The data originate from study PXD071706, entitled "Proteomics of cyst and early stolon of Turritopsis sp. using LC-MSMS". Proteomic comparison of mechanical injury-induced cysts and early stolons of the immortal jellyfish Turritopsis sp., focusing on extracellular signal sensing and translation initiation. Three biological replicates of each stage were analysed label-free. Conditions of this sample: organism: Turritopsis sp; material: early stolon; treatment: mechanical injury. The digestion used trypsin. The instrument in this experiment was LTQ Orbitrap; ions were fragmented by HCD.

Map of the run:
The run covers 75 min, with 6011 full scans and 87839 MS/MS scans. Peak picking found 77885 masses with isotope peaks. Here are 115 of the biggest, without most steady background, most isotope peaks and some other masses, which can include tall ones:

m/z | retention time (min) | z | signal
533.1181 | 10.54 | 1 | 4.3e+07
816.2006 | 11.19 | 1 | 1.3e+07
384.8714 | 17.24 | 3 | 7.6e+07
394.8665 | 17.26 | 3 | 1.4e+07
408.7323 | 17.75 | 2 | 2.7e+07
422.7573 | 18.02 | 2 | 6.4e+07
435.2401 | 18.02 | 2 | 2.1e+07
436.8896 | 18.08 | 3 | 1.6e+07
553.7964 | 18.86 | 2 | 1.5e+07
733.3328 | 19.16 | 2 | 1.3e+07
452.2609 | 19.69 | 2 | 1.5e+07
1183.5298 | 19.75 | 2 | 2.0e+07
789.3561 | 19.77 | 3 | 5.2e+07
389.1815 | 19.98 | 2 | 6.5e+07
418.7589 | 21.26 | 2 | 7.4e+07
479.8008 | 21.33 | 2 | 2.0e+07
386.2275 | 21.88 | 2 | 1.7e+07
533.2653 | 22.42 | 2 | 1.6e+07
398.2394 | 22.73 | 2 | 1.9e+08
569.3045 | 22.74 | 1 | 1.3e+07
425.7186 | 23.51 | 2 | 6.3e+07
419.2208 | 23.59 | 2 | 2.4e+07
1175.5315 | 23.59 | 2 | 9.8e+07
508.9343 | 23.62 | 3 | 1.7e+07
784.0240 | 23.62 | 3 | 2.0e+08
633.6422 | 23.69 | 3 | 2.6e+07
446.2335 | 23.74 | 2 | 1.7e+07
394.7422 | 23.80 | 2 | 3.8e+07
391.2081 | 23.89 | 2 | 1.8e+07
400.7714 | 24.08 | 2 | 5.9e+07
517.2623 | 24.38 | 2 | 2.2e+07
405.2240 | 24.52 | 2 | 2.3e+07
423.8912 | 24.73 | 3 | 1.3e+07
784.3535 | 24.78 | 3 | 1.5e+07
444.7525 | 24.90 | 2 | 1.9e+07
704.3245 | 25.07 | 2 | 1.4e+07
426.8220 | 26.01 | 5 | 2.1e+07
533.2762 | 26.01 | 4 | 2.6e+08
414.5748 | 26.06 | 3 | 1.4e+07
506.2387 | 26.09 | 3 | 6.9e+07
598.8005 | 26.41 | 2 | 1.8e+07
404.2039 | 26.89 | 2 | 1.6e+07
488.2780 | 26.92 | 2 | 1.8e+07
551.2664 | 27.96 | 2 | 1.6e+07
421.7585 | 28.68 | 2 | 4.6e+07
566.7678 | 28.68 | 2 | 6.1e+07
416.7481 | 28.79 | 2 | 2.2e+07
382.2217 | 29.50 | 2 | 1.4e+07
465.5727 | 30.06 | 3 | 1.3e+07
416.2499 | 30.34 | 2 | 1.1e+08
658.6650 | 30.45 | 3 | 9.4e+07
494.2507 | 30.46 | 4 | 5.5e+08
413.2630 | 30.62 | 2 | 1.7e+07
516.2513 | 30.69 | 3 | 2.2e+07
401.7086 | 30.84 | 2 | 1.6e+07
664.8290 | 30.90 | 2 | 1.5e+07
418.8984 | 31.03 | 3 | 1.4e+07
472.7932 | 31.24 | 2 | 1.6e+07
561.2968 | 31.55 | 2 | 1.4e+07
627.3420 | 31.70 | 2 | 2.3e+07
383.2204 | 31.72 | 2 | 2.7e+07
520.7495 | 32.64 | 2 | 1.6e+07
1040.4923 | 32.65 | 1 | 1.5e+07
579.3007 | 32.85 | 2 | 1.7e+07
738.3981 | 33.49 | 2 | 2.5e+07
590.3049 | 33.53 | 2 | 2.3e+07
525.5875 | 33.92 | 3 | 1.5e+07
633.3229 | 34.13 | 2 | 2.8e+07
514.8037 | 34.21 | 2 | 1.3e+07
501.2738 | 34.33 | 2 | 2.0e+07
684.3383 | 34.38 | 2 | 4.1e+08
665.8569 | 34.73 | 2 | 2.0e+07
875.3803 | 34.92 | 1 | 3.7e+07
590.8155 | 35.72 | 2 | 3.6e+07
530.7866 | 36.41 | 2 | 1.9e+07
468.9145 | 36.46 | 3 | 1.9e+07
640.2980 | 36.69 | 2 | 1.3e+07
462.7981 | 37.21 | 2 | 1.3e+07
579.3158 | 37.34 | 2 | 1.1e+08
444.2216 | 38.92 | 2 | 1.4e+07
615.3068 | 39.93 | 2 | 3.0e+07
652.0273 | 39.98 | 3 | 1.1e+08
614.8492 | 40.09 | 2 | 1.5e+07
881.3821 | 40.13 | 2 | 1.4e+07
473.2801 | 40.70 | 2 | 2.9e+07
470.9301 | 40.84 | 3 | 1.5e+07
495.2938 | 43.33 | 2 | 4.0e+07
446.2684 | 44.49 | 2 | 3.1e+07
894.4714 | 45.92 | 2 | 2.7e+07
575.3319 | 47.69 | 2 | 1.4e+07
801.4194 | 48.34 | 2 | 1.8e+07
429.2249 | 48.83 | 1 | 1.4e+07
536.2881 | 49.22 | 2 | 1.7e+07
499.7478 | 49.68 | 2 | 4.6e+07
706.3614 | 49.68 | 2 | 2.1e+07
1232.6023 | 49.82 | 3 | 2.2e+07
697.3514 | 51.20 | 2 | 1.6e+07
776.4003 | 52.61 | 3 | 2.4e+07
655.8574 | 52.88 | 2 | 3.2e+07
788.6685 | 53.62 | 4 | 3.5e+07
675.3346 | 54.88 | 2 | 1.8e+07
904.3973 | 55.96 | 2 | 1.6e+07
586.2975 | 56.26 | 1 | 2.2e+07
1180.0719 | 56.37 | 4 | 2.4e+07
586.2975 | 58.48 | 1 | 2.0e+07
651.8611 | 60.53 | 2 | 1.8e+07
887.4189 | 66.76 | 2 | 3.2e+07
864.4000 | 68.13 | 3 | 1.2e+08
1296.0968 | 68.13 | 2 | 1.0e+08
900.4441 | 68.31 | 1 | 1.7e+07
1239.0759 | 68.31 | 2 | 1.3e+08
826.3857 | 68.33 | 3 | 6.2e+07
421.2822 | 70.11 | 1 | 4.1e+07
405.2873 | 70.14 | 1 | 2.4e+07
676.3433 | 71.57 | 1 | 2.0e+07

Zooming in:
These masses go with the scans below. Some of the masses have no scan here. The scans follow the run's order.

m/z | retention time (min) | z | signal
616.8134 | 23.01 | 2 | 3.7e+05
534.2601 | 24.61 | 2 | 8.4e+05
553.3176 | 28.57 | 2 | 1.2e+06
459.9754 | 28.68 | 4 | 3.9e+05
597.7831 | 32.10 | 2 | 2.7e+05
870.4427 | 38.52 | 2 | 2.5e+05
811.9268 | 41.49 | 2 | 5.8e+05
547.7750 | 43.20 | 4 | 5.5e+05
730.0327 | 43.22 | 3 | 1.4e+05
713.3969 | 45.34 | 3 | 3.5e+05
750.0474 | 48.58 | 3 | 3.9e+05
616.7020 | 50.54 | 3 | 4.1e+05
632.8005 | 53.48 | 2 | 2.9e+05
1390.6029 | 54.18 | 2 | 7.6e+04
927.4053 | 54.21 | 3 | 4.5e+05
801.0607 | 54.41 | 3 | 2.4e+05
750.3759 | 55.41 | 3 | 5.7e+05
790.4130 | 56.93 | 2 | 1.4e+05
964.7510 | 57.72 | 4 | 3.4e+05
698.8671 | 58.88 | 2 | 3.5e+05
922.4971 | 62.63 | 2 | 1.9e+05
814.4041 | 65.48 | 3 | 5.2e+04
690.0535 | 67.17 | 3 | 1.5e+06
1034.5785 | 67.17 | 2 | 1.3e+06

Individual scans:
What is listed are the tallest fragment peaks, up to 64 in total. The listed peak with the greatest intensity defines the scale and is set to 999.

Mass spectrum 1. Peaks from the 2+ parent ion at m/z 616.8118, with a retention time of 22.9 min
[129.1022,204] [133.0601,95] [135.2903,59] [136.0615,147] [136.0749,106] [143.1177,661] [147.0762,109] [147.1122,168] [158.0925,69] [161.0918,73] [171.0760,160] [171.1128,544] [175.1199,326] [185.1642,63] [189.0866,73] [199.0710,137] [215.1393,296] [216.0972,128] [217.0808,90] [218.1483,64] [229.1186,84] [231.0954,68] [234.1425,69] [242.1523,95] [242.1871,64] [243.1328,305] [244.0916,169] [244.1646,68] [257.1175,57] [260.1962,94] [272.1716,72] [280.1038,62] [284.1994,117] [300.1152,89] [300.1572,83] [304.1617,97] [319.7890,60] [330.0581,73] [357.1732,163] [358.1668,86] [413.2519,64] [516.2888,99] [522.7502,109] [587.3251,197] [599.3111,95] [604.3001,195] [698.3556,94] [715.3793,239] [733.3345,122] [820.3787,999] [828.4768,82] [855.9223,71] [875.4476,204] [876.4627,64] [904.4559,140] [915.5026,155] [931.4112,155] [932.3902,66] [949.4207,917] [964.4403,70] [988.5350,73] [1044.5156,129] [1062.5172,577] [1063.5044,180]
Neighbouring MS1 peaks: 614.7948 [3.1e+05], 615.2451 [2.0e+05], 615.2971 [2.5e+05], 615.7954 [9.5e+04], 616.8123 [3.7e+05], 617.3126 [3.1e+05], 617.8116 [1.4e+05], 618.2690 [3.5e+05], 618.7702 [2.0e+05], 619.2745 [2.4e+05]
Assignments: 175.1199 is y1, 304.1617 is y2, 604.3001 is y5, 733.3345 is y6, 820.3787 is y7, 949.4207 is y8, 1062.5172 is y9, 171.1128 is b2, 284.1994 is b3, 158.0925 is y1-17, 358.1668 is y6-18^2, 931.4112 is y8-18, 932.3902 is y8-17, 1044.5156 is y9-18, 522.7502 is y9-18^2, 143.1177 is a2, 189.0866 is int ES-28, 199.0710 is int ES-18, 215.1393 is int IE-28, 216.0972 is int EN-28, 217.0808 is int ES, 229.1186 is int VE, 243.1328 is int IE, 244.0916 is int EN
Peptide: AVIESENSVER
Reliability: confident

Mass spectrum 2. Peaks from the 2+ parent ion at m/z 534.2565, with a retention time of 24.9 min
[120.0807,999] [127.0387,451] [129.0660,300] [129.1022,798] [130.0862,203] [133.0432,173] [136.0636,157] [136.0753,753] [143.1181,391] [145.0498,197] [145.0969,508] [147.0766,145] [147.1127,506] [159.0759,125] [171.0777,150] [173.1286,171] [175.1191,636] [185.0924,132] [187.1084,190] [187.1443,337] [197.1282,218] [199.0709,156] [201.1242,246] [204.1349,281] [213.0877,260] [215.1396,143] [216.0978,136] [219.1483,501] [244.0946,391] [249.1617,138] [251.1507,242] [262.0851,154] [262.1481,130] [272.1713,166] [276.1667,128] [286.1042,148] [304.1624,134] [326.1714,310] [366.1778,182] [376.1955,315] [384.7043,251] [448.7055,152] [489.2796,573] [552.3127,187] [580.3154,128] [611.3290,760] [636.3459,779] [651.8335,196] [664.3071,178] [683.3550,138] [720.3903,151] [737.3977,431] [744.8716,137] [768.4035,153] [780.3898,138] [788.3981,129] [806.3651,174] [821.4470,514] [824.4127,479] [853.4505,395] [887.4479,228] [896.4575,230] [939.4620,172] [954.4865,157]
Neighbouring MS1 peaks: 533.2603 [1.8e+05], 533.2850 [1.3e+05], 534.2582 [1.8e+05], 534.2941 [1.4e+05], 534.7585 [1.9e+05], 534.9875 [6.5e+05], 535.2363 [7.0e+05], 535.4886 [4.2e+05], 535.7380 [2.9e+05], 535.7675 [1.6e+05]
Assignments: 175.1191 is y1, 262.1481 is y2, 376.1955 is y3, 489.2796 is y4, 636.3459 is y5, 737.3977 is y6, 824.4127 is y7, 939.4620 is y8, 129.0660 is b2, 244.0946 is b3, 806.3651 is b8, 216.0978 is a3, 120.0807 is immonium F
Peptide: AGDSTFINSR
Reliability: confident

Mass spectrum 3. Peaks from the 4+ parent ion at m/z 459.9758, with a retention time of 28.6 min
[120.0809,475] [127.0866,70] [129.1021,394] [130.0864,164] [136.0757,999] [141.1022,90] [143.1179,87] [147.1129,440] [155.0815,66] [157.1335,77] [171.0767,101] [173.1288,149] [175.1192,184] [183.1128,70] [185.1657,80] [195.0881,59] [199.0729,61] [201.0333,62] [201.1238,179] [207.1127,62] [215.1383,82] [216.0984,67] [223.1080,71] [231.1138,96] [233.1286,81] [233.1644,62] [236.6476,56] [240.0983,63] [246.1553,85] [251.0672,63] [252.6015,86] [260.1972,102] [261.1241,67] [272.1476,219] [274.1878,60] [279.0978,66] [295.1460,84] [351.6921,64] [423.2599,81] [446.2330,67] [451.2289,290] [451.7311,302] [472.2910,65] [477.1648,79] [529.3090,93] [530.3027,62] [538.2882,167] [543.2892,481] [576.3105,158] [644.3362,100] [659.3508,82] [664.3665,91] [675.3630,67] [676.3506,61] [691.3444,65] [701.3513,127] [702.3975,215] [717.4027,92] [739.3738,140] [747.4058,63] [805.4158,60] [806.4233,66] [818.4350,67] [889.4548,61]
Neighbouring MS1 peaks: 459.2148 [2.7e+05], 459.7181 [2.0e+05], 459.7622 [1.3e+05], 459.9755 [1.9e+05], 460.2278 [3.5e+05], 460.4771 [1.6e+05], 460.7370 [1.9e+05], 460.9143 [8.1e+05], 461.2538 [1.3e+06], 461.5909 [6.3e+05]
Assignments: 175.1192 is y1, 274.1878 is y2, 675.3630 is y5, 889.4548 is y7, 195.0881 is b2, 252.6015 is b5^2, 136.0757 is immonium Y
Peptide: GHGHDLAPYDVYHTVR
Reliability: fairly confident

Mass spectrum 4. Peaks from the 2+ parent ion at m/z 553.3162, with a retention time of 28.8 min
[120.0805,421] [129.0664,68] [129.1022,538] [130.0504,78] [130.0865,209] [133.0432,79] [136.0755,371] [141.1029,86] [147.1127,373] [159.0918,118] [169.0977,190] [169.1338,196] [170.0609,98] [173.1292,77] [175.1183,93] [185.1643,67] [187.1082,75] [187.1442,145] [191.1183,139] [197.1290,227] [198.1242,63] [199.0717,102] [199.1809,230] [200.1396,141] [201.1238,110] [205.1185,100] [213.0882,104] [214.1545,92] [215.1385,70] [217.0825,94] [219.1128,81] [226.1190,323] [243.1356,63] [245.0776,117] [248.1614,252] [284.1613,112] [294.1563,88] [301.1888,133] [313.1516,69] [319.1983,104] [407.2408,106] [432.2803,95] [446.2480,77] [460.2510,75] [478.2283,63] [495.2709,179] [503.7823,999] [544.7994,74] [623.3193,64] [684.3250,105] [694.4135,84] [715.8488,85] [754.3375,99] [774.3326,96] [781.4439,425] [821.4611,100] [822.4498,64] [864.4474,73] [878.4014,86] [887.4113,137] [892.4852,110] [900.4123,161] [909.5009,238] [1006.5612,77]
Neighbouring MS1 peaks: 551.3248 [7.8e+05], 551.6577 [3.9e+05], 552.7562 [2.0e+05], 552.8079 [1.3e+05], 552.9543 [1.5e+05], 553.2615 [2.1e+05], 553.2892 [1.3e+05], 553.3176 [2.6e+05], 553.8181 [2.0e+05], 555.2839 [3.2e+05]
Assignments: 147.1127 is y1, 248.1614 is y2, 319.1983 is y3, 432.2803 is y4, 694.4135 is y6, 781.4439 is y7, 909.5009 is y8, 1006.5612 is y9, 503.7823 is y9^2, 197.1290 is b2, 129.1022 is y1-18, 130.0865 is y1-17, 301.1888 is y3-18, 892.4852 is y8-17, 446.2480 is y8-18^2, 495.2709 is y9-17^2, 169.1338 is a2, 544.7994 is precursor-17^2, 198.1242 is int PQ-28, 226.1190 is int PQ, 313.1516 is int PQS, 478.2283 is int QSYV, 136.0755 is immonium Y
Peptide: VPQSYVLATK
Reliability: confident

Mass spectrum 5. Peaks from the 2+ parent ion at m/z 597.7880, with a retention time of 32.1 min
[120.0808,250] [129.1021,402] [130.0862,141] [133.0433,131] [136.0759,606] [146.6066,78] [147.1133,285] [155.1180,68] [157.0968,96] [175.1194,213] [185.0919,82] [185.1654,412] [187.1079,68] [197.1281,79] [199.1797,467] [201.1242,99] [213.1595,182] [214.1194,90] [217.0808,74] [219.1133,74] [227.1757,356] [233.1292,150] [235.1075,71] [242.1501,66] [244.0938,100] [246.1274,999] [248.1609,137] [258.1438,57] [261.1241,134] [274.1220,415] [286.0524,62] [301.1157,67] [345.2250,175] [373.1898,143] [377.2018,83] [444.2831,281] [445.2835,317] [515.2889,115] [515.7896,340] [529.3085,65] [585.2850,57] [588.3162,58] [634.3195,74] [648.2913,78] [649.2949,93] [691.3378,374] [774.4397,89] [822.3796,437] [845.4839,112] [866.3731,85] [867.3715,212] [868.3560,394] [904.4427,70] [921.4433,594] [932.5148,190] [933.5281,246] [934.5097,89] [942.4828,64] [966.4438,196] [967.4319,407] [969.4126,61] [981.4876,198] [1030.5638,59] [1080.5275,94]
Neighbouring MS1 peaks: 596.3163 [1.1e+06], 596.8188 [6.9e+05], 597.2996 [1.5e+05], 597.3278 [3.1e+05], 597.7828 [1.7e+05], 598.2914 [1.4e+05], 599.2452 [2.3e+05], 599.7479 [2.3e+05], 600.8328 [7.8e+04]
Assignments: 175.1194 is y1, 345.2250 is y3, 634.3195 is y6, 691.3378 is y7, 822.3796 is y8, 921.4433 is y9, 274.1220 is b2, 373.1898 is b3, 648.2913 is b6, 133.0433 is a1, 246.1274 is a2
Peptide: C[Carbamidomethyl]IVMGSSDGLR
Reliability: confident

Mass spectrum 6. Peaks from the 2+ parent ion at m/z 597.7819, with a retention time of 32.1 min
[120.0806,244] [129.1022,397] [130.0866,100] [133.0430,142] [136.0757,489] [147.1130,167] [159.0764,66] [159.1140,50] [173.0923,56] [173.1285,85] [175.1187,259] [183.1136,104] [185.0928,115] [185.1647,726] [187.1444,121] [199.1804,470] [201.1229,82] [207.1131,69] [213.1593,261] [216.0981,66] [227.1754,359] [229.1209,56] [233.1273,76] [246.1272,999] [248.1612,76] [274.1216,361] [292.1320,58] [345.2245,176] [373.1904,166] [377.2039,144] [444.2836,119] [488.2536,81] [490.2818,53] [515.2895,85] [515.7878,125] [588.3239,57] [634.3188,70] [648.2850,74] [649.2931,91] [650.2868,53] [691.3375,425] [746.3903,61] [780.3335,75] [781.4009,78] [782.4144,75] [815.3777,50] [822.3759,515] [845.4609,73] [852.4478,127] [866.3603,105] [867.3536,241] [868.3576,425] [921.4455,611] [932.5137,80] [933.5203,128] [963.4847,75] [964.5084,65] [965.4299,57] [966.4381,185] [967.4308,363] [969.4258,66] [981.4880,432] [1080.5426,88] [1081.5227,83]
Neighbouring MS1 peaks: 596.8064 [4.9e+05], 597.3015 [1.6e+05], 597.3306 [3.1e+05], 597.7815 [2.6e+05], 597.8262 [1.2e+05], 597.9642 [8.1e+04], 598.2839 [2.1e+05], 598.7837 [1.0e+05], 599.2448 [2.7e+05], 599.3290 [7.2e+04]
The same precursor as scan 5 and at about the same time. Recurring here: that scan's b3, b6, y1, y3, y6, y7, y8 and y9.
Assignments: 175.1187 is y1, 345.2245 is y3, 634.3188 is y6, 691.3375 is y7, 822.3759 is y8, 921.4455 is y9, 274.1216 is b2, 373.1904 is b3, 648.2850 is b6, 133.0430 is a1, 246.1272 is a2
Peptide: C[Carbamidomethyl]IVMGSSDGLR
Reliability: confident

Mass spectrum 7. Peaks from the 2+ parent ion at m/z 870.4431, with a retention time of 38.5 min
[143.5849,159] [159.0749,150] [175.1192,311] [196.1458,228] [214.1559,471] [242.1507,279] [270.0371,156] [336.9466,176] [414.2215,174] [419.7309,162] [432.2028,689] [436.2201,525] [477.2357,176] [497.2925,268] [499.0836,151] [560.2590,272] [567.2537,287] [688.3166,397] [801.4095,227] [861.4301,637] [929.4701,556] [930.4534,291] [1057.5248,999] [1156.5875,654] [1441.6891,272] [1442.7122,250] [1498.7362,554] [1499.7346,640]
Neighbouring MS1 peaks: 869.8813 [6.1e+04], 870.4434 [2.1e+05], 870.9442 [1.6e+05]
Assignments: 175.1192 is y1, 432.2028 is y3, 560.2590 is y4, 688.3166 is y5, 801.4095 is y6, 929.4701 is y7, 1057.5248 is y8, 1156.5875 is y9, 1441.6891 is y12, 1498.7362 is y13, 242.1507 is b2, 436.2201 is b5-17, 567.2537 is b6-17, 214.1559 is a2, 861.4301 is precursor-18^2, 1499.7346 is y13+i
Peptide: QIGPGMVQQIQQPC[Carbamidomethyl]R
Reliability: confident

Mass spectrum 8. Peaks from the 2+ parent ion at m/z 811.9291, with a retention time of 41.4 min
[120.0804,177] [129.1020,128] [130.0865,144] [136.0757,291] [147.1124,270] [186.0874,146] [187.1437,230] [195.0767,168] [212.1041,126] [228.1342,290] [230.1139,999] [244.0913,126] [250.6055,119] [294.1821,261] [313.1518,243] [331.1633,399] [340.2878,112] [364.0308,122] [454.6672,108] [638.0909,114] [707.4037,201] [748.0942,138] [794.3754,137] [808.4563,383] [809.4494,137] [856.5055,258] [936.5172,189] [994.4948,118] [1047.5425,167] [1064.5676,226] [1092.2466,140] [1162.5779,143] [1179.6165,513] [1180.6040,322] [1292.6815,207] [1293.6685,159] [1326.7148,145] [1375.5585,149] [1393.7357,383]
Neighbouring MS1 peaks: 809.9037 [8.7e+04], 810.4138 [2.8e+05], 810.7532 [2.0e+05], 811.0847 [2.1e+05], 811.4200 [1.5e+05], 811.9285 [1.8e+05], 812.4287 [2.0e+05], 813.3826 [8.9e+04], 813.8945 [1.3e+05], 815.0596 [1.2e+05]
Assignments: 147.1124 is y1, 294.1821 is y2, 707.4037 is y6, 808.4563 is y7, 936.5172 is y8, 1064.5676 is y9, 1179.6165 is y10, 1292.6815 is y11, 1393.7357 is y12, 230.1139 is b2, 331.1633 is b3, 129.1020 is y1-18, 130.0865 is y1-17, 1047.5425 is y9-17, 1162.5779 is y10-17, 212.1041 is b2-18, 313.1518 is b3-18, 244.0913 is int DQ, 120.0804 is immonium F
Peptide: TQTLDQQTATQLFK
Reliability: confident

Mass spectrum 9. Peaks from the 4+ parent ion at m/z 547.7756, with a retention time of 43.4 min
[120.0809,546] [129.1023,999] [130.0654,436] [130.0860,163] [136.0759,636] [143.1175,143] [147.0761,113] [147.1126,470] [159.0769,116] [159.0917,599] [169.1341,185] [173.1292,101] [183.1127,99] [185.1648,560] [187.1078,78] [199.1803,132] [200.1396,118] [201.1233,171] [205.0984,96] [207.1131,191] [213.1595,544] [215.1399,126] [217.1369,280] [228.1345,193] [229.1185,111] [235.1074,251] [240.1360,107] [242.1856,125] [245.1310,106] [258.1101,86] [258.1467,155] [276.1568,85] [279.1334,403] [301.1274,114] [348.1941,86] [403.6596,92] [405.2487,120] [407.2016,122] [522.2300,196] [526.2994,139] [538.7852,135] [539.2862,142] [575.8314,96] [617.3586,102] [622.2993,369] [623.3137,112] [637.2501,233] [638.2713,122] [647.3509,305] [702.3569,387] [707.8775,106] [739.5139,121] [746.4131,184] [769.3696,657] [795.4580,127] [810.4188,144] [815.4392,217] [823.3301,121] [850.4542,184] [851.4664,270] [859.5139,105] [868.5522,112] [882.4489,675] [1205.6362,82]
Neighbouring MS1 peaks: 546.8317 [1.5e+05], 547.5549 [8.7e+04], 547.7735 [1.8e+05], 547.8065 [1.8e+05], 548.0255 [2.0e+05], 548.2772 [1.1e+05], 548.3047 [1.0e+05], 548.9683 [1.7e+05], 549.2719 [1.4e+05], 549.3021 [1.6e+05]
Assignments: 147.1126 is y1, 276.1568 is y2, 407.2016 is y3, 522.2300 is y4, 637.2501 is y5, 823.3301 is y6, 242.1856 is b2, 405.2487 is b3, 526.2994 is b9^2, 575.8314 is b10^2, 129.1023 is y1-18, 130.0860 is y1-17, 258.1467 is y2-18, 403.6596 is y6-17^2, 617.3586 is b11-18^2, 882.4489 is b15-18^2, 647.3509 is int PIEHGI, 136.0759 is immonium Y, 159.0917 is immonium W
Peptide: LKYPIEHGIVTNWDDMEK
Reliability: confident

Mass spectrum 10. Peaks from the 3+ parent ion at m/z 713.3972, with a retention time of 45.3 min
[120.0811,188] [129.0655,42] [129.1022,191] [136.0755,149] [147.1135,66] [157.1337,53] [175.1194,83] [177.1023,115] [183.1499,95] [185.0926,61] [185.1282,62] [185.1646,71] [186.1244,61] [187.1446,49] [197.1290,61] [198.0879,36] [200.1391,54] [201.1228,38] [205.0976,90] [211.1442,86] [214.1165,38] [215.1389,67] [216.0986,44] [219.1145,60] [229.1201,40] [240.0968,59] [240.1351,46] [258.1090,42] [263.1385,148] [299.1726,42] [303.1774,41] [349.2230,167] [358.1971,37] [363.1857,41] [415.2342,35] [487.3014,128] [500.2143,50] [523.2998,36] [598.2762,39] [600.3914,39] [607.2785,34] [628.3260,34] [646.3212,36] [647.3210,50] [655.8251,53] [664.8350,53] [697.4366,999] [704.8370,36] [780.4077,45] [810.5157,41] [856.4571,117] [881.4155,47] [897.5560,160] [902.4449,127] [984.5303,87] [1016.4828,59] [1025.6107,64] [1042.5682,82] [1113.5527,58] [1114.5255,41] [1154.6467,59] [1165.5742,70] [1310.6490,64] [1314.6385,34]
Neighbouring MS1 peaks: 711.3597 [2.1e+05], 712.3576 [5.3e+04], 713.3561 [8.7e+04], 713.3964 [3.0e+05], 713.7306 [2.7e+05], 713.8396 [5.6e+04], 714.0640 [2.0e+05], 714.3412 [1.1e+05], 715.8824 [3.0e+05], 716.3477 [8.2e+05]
Assignments: 175.1194 is y1, 303.1774 is y3, 487.3014 is y5, 600.3914 is y6, 697.4366 is y7, 349.2230 is y7^2, 810.5157 is y8, 897.5560 is y9, 1025.6107 is y10, 1154.6467 is y11, 205.0976 is b2, 646.3212 is b6, 856.4571 is b8, 984.5303 is b9, 1113.5527 is b10, 664.8350 is b12^2, 363.1857 is b7-18^2, 1310.6490 is b12-18, 655.8251 is b12-18^2, 177.1023 is a2, 129.0655 is int AG, 157.1337 is int IA-28, 183.1499 is int PI-28, 185.0926 is int PS, 185.1282 is int IA, 198.0879 is int QS-18, 201.1228 is int SI, 211.1442 is int PI, 216.0986 is int QS, 240.0968 is int QE-18, 258.1090 is int QE, 120.0811 is immonium F
Peptide: GFEKPSPIQEQSIPIALAGR
Reliability: confident

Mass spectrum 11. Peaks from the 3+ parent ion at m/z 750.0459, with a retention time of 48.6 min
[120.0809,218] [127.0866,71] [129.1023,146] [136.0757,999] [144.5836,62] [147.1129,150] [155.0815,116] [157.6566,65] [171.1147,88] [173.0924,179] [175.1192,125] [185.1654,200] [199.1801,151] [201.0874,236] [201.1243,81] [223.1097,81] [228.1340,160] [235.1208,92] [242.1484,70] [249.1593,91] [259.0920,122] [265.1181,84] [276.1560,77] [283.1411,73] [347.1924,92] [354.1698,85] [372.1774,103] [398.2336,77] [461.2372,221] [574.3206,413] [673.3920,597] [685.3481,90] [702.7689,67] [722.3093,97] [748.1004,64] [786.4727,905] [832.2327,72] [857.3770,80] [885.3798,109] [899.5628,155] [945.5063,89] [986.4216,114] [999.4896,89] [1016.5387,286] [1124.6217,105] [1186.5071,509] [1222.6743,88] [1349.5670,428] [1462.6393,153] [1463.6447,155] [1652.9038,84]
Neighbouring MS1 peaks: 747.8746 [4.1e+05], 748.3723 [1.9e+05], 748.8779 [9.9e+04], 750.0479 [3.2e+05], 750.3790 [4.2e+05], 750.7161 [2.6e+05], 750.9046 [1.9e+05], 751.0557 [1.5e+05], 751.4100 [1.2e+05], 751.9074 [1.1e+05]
Assignments: 147.1129 is y1, 276.1560 is y2, 347.1924 is y3, 461.2372 is y4, 574.3206 is y5, 673.3920 is y6, 786.4727 is y7, 899.5628 is y8, 201.0874 is b2, 1186.5071 is b11, 1349.5670 is b12, 1462.6393 is b13, 129.1023 is y1-18, 173.0924 is a2, 228.1340 is int IN, 235.1208 is int PH, 265.1181 is int YT, 136.0757 is immonium Y, 1463.6447 is b13+i
Peptide: AEYTPHVDTGDYIIVINAEK
Reliability: confident

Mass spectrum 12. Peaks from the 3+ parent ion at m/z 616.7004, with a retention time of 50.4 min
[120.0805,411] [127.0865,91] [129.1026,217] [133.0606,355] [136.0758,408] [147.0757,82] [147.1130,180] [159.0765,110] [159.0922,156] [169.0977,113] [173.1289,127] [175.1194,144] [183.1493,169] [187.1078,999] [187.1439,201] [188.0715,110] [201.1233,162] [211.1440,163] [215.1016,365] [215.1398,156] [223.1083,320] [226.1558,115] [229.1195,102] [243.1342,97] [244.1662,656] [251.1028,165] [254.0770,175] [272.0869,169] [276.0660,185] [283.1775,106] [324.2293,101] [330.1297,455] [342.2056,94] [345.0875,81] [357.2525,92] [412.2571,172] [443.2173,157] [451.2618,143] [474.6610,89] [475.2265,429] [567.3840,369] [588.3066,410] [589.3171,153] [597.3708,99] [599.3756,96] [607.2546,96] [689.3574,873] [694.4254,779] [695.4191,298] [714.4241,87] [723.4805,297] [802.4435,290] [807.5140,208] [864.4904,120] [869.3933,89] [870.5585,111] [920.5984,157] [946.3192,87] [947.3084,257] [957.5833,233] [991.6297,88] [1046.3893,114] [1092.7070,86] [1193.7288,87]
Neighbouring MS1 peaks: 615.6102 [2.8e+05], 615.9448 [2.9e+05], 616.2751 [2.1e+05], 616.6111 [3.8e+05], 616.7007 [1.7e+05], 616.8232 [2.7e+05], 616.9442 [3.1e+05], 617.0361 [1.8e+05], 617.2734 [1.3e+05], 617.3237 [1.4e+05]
Assignments: 147.1130 is y1, 244.1662 is y2, 412.2571 is y4, 597.3708 is y6, 694.4254 is y7, 807.5140 is y8, 920.5984 is y9, 991.6297 is y10, 1193.7288 is y12, 215.1016 is b2, 330.1297 is b3, 129.1026 is y1-18, 226.1558 is y2-18, 187.1078 is a2, 283.1775 is int PGK, 324.2293 is int LIP
Peptide: DVDVIITTALIPGKPAPK
Reliability: confident

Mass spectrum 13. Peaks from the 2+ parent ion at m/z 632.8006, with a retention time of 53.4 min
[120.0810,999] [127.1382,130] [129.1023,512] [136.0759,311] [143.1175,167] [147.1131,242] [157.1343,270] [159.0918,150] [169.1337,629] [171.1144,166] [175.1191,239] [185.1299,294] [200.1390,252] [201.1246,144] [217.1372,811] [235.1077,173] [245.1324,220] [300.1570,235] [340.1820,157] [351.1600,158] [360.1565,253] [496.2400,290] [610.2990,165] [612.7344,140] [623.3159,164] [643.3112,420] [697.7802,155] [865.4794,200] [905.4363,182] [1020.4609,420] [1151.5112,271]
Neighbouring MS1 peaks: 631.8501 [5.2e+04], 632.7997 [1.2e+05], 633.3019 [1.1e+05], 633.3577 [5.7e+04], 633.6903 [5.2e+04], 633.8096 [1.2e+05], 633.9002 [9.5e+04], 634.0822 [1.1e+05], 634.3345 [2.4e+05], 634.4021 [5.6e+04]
Assignments: 147.1131 is y1, 496.2400 is y4, 643.3112 is y5, 905.4363 is y7, 1020.4609 is y8, 1151.5112 is y9, 245.1324 is b2, 360.1565 is b3, 129.1023 is y1-18, 217.1372 is a2, 235.1077 is int FS, 120.0810 is immonium F, 136.0759 is immonium Y
Peptide: LMDYVFSFDK
Reliability: confident

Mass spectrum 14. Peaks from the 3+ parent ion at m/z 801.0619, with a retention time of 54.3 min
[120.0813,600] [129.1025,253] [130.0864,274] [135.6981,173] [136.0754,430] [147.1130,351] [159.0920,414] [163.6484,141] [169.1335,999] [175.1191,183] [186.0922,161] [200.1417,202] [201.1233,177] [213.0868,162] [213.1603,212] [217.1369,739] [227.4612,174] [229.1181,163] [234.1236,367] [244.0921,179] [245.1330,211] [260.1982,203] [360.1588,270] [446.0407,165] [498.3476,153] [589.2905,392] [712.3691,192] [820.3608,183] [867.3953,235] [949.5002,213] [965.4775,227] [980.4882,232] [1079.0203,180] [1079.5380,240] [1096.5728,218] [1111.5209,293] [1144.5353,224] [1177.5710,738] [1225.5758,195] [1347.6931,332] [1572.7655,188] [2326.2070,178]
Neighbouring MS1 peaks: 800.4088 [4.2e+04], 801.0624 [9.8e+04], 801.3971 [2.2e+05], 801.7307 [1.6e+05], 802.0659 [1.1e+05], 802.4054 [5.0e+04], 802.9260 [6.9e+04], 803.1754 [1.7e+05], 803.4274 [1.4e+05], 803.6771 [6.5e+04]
Assignments: 147.1130 is y1, 260.1982 is y2, 965.4775 is y8, 1177.5710 is y10, 589.2905 is y10^2, 1347.6931 is y12, 1079.0203 is y19^2, 1144.5353 is y20^2, 245.1330 is b2, 360.1588 is b3, 1111.5209 is b10, 129.1025 is y1-18, 130.0864 is y1-17, 217.1369 is a2, 201.1233 is int DI-28, 213.0868 is int PD, 229.1181 is int DI, 244.0921 is int DQ, 136.0754 is immonium Y
Peptide: LMDIDSEHLGIPDQDYDAIIK
Reliability: fairly confident

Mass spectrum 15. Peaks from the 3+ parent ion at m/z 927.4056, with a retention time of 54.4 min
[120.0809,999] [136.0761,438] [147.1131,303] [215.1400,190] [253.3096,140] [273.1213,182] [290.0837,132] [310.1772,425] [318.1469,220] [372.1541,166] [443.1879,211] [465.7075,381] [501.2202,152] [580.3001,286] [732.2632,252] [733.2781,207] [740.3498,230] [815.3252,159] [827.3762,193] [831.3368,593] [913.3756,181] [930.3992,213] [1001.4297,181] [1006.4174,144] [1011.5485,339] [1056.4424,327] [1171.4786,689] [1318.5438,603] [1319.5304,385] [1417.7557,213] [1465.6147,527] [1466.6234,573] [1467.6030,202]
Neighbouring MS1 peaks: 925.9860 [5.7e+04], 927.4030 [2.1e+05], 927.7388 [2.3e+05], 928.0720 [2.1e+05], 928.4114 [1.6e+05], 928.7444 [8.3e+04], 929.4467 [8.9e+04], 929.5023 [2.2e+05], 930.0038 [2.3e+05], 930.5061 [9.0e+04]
Assignments: 147.1131 is y1, 310.1772 is y2, 580.3001 is y5, 740.3498 is y6, 827.3762 is y7, 1056.4424 is y9, 1171.4786 is y10, 1318.5438 is y11, 1465.6147 is y12, 372.1541 is b3, 443.1879 is b4, 732.2632 is b6, 831.3368 is b7, 930.3992 is b8, 1001.4297 is b9, 913.3756 is b8-17, 273.1213 is int ASN, 290.0837 is int C[Carbamidomethyl]E, 120.0809 is immonium F, 136.0761 is immonium Y, 1466.6234 is y12+i
Peptide: NEQAC[Carbamidomethyl]EVVASNIFFDDNSC[Carbamidomethyl]GNVYK
Reliability: confident

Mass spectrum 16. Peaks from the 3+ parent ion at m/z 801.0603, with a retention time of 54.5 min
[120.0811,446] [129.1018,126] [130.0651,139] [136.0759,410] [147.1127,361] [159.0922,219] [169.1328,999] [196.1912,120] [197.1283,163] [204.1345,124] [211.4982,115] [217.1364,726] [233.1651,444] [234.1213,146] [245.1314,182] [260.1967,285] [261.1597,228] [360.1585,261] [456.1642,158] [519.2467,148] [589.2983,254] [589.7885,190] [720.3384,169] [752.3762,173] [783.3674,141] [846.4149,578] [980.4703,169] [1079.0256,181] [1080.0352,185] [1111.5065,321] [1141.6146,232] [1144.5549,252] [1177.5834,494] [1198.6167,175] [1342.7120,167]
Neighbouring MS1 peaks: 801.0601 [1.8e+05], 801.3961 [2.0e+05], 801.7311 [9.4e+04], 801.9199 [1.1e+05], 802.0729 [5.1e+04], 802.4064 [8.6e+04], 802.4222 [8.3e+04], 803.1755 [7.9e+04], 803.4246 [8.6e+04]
The same precursor as scan 14 and at about the same time. The peaks in common include scan 14's b2, b3, b10, y1, y2, y10 and y19^2.
Assignments: 147.1127 is y1, 260.1967 is y2, 1177.5834 is y10, 1079.0256 is y19^2, 245.1314 is b2, 360.1585 is b3, 1111.5065 is b10, 129.1018 is y1-18, 217.1364 is a2, 136.0759 is immonium Y
Peptide: LMDIDSEHLGIPDQDYDAIIK
Reliability: fairly confident

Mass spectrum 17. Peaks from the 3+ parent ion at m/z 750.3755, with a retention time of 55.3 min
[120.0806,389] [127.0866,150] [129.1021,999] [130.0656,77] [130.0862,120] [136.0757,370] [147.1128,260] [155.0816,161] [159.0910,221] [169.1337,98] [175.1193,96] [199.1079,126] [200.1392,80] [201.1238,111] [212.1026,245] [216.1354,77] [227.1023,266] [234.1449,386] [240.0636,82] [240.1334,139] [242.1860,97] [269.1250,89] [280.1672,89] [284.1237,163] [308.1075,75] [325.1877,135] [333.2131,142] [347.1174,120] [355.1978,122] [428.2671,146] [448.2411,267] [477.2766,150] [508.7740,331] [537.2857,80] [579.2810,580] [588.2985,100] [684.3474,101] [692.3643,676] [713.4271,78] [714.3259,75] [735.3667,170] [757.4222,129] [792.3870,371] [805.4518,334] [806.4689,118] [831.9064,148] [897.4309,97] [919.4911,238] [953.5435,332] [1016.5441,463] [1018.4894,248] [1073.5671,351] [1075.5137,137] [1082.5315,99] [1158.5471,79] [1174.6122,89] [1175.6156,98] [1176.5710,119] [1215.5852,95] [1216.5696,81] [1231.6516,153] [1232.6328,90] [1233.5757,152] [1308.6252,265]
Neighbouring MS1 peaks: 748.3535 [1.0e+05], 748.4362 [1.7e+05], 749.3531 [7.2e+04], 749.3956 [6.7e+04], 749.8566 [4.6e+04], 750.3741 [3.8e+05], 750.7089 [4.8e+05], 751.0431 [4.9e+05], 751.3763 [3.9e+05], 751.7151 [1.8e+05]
Assignments: 147.1128 is y1, 234.1449 is y2, 333.2131 is y3, 448.2411 is y4, 692.3643 is y6, 805.4518 is y7, 919.4911 is y8, 1016.5441 is y9, 508.7740 is y9^2, 1073.5671 is y10, 537.2857 is y10^2, 1174.6122 is y11, 1231.6516 is y12, 242.1860 is b2, 428.2671 is b3, 588.2985 is b4, 735.3667 is b5, 792.3870 is b6, 1018.4894 is b8, 1075.5137 is b9, 1233.5757 is b11, 129.1021 is y1-18, 130.0862 is y1-17, 216.1354 is y2-18, 1158.5471 is b10-18, 714.3259 is b13-17^2, 127.0866 is int GP-28, 155.0816 is int GP, 199.1079 is int PE-28, 212.1026 is int PN, 227.1023 is int PE, 269.1250 is int GPN, 284.1237 is int GPE, 308.1075 is int C[Carbamidomethyl]F, 325.1877 is int PNL, 347.1174 is int WC[Carbamidomethyl], 120.0806 is immonium F, 159.0910 is immonium W, 1175.6156 is y11+i
Peptide: KIWC[Carbamidomethyl]FGPEGTGPNLMIDVSK
Reliability: fairly confident

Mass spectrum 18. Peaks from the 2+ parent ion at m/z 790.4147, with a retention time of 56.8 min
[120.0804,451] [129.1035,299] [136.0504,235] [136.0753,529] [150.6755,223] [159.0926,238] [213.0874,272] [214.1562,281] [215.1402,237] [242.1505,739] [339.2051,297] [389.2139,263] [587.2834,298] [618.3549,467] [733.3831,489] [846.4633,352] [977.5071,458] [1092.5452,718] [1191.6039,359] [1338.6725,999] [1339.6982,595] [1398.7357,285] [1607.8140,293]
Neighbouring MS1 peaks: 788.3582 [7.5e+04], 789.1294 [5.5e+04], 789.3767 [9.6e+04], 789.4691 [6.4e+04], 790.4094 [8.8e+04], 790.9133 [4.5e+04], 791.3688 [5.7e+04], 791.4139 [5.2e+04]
Assignments: 618.3549 is y6, 733.3831 is y7, 846.4633 is y8, 977.5071 is y9, 1092.5452 is y10, 1191.6039 is y11, 1338.6725 is y12, 242.1505 is b2, 389.2139 is b3, 214.1562 is a2, 120.0804 is immonium F
Peptide: IQFVDMIDGVTVSR
Reliability: confident

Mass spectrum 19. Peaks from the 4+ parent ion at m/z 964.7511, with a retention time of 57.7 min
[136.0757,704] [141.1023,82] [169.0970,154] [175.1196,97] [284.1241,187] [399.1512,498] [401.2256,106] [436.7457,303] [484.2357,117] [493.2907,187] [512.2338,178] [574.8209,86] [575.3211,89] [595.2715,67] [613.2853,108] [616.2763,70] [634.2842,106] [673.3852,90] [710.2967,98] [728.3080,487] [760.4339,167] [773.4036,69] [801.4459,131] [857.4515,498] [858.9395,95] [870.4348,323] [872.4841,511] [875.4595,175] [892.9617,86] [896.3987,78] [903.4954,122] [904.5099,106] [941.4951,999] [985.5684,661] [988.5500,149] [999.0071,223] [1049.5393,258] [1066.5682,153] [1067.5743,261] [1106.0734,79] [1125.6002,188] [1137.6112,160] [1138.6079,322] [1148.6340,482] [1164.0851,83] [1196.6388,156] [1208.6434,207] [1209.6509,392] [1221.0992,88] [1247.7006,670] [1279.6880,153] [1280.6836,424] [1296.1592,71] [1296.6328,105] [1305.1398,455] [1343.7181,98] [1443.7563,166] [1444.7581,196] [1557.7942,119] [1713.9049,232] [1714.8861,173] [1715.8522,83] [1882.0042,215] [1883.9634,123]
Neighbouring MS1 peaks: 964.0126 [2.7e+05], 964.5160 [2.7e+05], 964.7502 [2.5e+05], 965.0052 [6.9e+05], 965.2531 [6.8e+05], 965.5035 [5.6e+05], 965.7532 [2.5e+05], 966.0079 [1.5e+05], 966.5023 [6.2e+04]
Assignments: 175.1196 is y1, 760.4339 is y7, 875.4595 is y8, 988.5500 is y9, 1125.6002 is y10, 1196.6388 is y11, 1343.7181 is y12, 1444.7581 is y13, 773.4036 is y14^2, 1713.9049 is y16, 857.4515 is y16^2, 892.9617 is y17^2, 1882.0042 is y18, 941.4951 is y18^2, 999.0071 is y19^2, 1049.5393 is y20^2, 1106.0734 is y21^2, 1221.0992 is y23^2, 1305.1398 is y25^2, 870.4348 is y25^3, 673.3852 is b7, 801.4459 is b8, 401.2256 is b8^2, 872.4841 is b9, 436.7457 is b9^2, 985.5684 is b10, 493.2907 is b10^2, 1148.6340 is b11, 574.8209 is b11^2, 1247.7006 is b12, 1296.6328 is y25-17^2, 169.0970 is b2-17, 284.1241 is int PAD, 399.1512 is int PADD, 512.2338 is int PADDL, 613.2853 is int PADDLT, 136.0757 is immonium Y, 575.3211 is b11^2+i
Peptide: KGSITSVQAIYVPADDLTDPAPATTFAHLDANTVLSR
Reliability: confident
Apparently also in the isolation window: VGLTNYAAAYC[Carbamidomethyl]TGLLLAR, charge 2, m/z 964.01; its peaks: 1066.5682 is y9, 1137.6112 is y10, 1208.6434 is y11, 1279.6880 is y12

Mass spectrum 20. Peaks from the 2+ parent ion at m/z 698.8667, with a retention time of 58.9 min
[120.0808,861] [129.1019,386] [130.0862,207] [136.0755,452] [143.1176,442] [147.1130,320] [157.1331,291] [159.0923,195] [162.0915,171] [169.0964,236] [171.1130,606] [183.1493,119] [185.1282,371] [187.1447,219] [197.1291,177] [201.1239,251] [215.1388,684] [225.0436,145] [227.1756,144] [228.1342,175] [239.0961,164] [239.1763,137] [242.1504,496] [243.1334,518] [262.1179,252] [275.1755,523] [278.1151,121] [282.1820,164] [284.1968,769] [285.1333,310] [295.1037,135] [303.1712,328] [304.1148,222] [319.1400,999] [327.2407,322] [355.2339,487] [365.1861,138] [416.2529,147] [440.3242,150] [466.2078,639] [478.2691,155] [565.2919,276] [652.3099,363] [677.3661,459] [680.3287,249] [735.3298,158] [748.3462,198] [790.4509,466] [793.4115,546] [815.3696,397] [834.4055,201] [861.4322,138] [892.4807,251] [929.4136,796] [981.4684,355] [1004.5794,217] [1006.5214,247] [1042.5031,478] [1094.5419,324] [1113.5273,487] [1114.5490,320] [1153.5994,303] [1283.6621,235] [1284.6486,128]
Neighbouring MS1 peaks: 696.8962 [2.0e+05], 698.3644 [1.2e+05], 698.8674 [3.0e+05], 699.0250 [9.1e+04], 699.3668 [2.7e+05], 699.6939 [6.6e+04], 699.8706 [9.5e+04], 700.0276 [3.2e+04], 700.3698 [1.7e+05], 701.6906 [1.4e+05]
Assignments: 319.1400 is y2, 466.2078 is y3, 652.3099 is y5, 815.3696 is y6, 929.4136 is y7, 1042.5031 is y8, 1113.5273 is y9, 171.1130 is b2, 284.1968 is b3, 355.2339 is b4, 143.1176 is a2, 327.2407 is a4, 242.1504 is int GLA, 120.0808 is immonium F, 136.0755 is immonium Y
Peptide: LGLALNYSVFHY
Reliability: confident

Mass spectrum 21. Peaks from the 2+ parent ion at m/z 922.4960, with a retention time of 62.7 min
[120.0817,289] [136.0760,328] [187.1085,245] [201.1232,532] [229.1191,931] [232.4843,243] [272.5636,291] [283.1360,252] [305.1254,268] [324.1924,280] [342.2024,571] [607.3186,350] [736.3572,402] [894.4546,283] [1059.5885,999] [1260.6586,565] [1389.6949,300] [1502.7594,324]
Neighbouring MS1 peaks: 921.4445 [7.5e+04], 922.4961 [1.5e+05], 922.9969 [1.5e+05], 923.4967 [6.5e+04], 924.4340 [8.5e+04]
Assignments: 607.3186 is y6, 736.3572 is y7, 1059.5885 is y10, 1260.6586 is y12, 1389.6949 is y13, 1502.7594 is y14, 229.1191 is b2, 342.2024 is b3, 324.1924 is b3-18, 201.1232 is a2, 120.0817 is immonium F
Peptide: DIILESNPLLEAFGNAK
Reliability: fairly confident

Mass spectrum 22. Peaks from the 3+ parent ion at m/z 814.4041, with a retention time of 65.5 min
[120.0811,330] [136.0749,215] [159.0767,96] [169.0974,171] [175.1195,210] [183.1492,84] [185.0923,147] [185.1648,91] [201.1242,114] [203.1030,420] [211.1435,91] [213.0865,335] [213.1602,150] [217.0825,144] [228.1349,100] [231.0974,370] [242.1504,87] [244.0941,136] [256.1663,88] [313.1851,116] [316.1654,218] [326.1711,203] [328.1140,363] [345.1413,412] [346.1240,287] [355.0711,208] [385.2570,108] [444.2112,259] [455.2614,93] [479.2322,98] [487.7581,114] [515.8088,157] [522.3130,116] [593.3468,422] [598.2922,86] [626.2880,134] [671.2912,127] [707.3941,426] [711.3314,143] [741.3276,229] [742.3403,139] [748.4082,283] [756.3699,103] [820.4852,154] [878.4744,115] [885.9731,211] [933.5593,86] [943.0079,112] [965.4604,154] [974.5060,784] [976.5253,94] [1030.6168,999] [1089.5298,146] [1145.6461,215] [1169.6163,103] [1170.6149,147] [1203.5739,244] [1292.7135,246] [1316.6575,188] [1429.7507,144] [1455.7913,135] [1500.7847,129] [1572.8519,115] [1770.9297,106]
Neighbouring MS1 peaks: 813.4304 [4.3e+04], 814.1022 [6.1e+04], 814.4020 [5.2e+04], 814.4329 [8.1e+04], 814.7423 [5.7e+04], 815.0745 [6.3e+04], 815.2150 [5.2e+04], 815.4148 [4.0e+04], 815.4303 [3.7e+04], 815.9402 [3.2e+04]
Assignments: 175.1195 is y1, 593.3468 is y5, 707.3941 is y6, 820.4852 is y7, 933.5593 is y8, 1030.6168 is y9, 515.8088 is y9^2, 1145.6461 is y10, 1292.7135 is y11, 1455.7913 is y12, 1770.9297 is y15, 885.9731 is y15^2, 231.0974 is b2, 346.1240 is b3, 671.2912 is b6, 213.0865 is b2-18, 328.1140 is b3-18, 203.1030 is a2, 169.0974 is int PA, 183.1492 is int LP-28, 211.1435 is int LP, 228.1349 is int IN, 316.1654 is int PAF, 326.1711 is int PDL, 479.2322 is int PAFY, 741.3276 is int PAFYFD, 120.0811 is immonium F, 136.0749 is immonium Y
Peptide: TEDPDLPAFYFDPLINPIAHR
Reliability: fairly confident

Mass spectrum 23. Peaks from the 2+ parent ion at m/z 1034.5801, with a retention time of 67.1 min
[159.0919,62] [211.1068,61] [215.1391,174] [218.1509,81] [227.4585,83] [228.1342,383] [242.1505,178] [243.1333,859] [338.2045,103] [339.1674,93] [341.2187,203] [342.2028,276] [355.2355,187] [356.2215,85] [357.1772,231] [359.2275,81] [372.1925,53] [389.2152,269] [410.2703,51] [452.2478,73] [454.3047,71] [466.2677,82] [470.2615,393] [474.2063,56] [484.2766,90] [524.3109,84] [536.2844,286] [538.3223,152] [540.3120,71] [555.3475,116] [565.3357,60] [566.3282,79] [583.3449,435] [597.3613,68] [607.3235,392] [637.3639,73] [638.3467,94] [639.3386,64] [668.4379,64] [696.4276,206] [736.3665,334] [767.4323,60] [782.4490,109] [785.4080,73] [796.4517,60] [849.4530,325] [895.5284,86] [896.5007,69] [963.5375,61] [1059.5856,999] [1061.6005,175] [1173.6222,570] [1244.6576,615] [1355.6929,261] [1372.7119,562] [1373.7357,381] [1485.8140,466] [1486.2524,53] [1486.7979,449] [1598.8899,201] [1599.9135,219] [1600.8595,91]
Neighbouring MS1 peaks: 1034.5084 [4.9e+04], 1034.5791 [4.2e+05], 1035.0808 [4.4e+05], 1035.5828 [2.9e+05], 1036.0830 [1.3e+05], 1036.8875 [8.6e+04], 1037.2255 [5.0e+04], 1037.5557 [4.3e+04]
Assignments: 218.1509 is y2, 389.2152 is y4, 536.2844 is y5, 607.3235 is y6, 736.3665 is y7, 849.4530 is y8, 1059.5856 is y10, 1173.6222 is y11, 1244.6576 is y12, 1372.7119 is y13, 1485.8140 is y14, 1598.8899 is y15, 243.1333 is b2, 342.2028 is b3, 470.2615 is b4, 583.3449 is b5, 696.4276 is b6, 895.5284 is b8, 372.1925 is y4-17, 1355.6929 is y13-17, 452.2478 is b4-18, 565.3357 is b5-18, 566.3282 is b5-17, 215.1391 is a2, 555.3475 is a5, 668.4379 is a6, 228.1342 is int VQ, 242.1505 is int QL, 339.1674 is int EVQ-18, 341.2187 is int VQL, 355.2355 is int QLL, 356.2215 is int ILE, 357.1772 is int EVQ, 454.3047 is int VQLL, 524.3109 is int PILEA
Peptide: LEVQLLQANPILEAFGNAK
Reliability: confident

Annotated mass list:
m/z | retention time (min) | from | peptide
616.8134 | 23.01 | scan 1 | AVIESENSVER
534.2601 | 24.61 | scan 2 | AGDSTFINSR
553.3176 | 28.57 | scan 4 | VPQSYVLATK
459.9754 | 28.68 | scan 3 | GHGHDLAPYDVYHTVR
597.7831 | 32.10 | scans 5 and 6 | C[Carbamidomethyl]IVMGSSDGLR
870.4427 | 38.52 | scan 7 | QIGPGMVQQIQQPC[Carbamidomethyl]R
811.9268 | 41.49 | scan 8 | TQTLDQQTATQLFK
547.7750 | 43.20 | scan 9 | LKYPIEHGIVTNWDDMEK
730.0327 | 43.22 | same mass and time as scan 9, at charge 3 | LKYPIEHGIVTNWDDMEK
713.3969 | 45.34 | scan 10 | GFEKPSPIQEQSIPIALAGR
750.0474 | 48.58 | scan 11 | AEYTPHVDTGDYIIVINAEK
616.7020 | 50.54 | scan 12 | DVDVIITTALIPGKPAPK
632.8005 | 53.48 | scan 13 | LMDYVFSFDK
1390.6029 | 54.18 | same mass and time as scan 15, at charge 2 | NEQAC[Carbamidomethyl]EVVASNIFFDDNSC[Carbamidomethyl]GNVYK
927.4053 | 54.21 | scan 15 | NEQAC[Carbamidomethyl]EVVASNIFFDDNSC[Carbamidomethyl]GNVYK
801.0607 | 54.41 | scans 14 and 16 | LMDIDSEHLGIPDQDYDAIIK
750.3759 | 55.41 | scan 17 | KIWC[Carbamidomethyl]FGPEGTGPNLMIDVSK
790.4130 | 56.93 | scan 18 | IQFVDMIDGVTVSR
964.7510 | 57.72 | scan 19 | KGSITSVQAIYVPADDLTDPAPATTFAHLDANTVLSR
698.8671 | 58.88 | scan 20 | LGLALNYSVFHY
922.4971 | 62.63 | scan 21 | DIILESNPLLEAFGNAK
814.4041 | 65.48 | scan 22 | TEDPDLPAFYFDPLINPIAHR
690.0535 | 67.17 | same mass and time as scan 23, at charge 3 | LEVQLLQANPILEAFGNAK
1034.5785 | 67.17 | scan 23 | LEVQLLQANPILEAFGNAK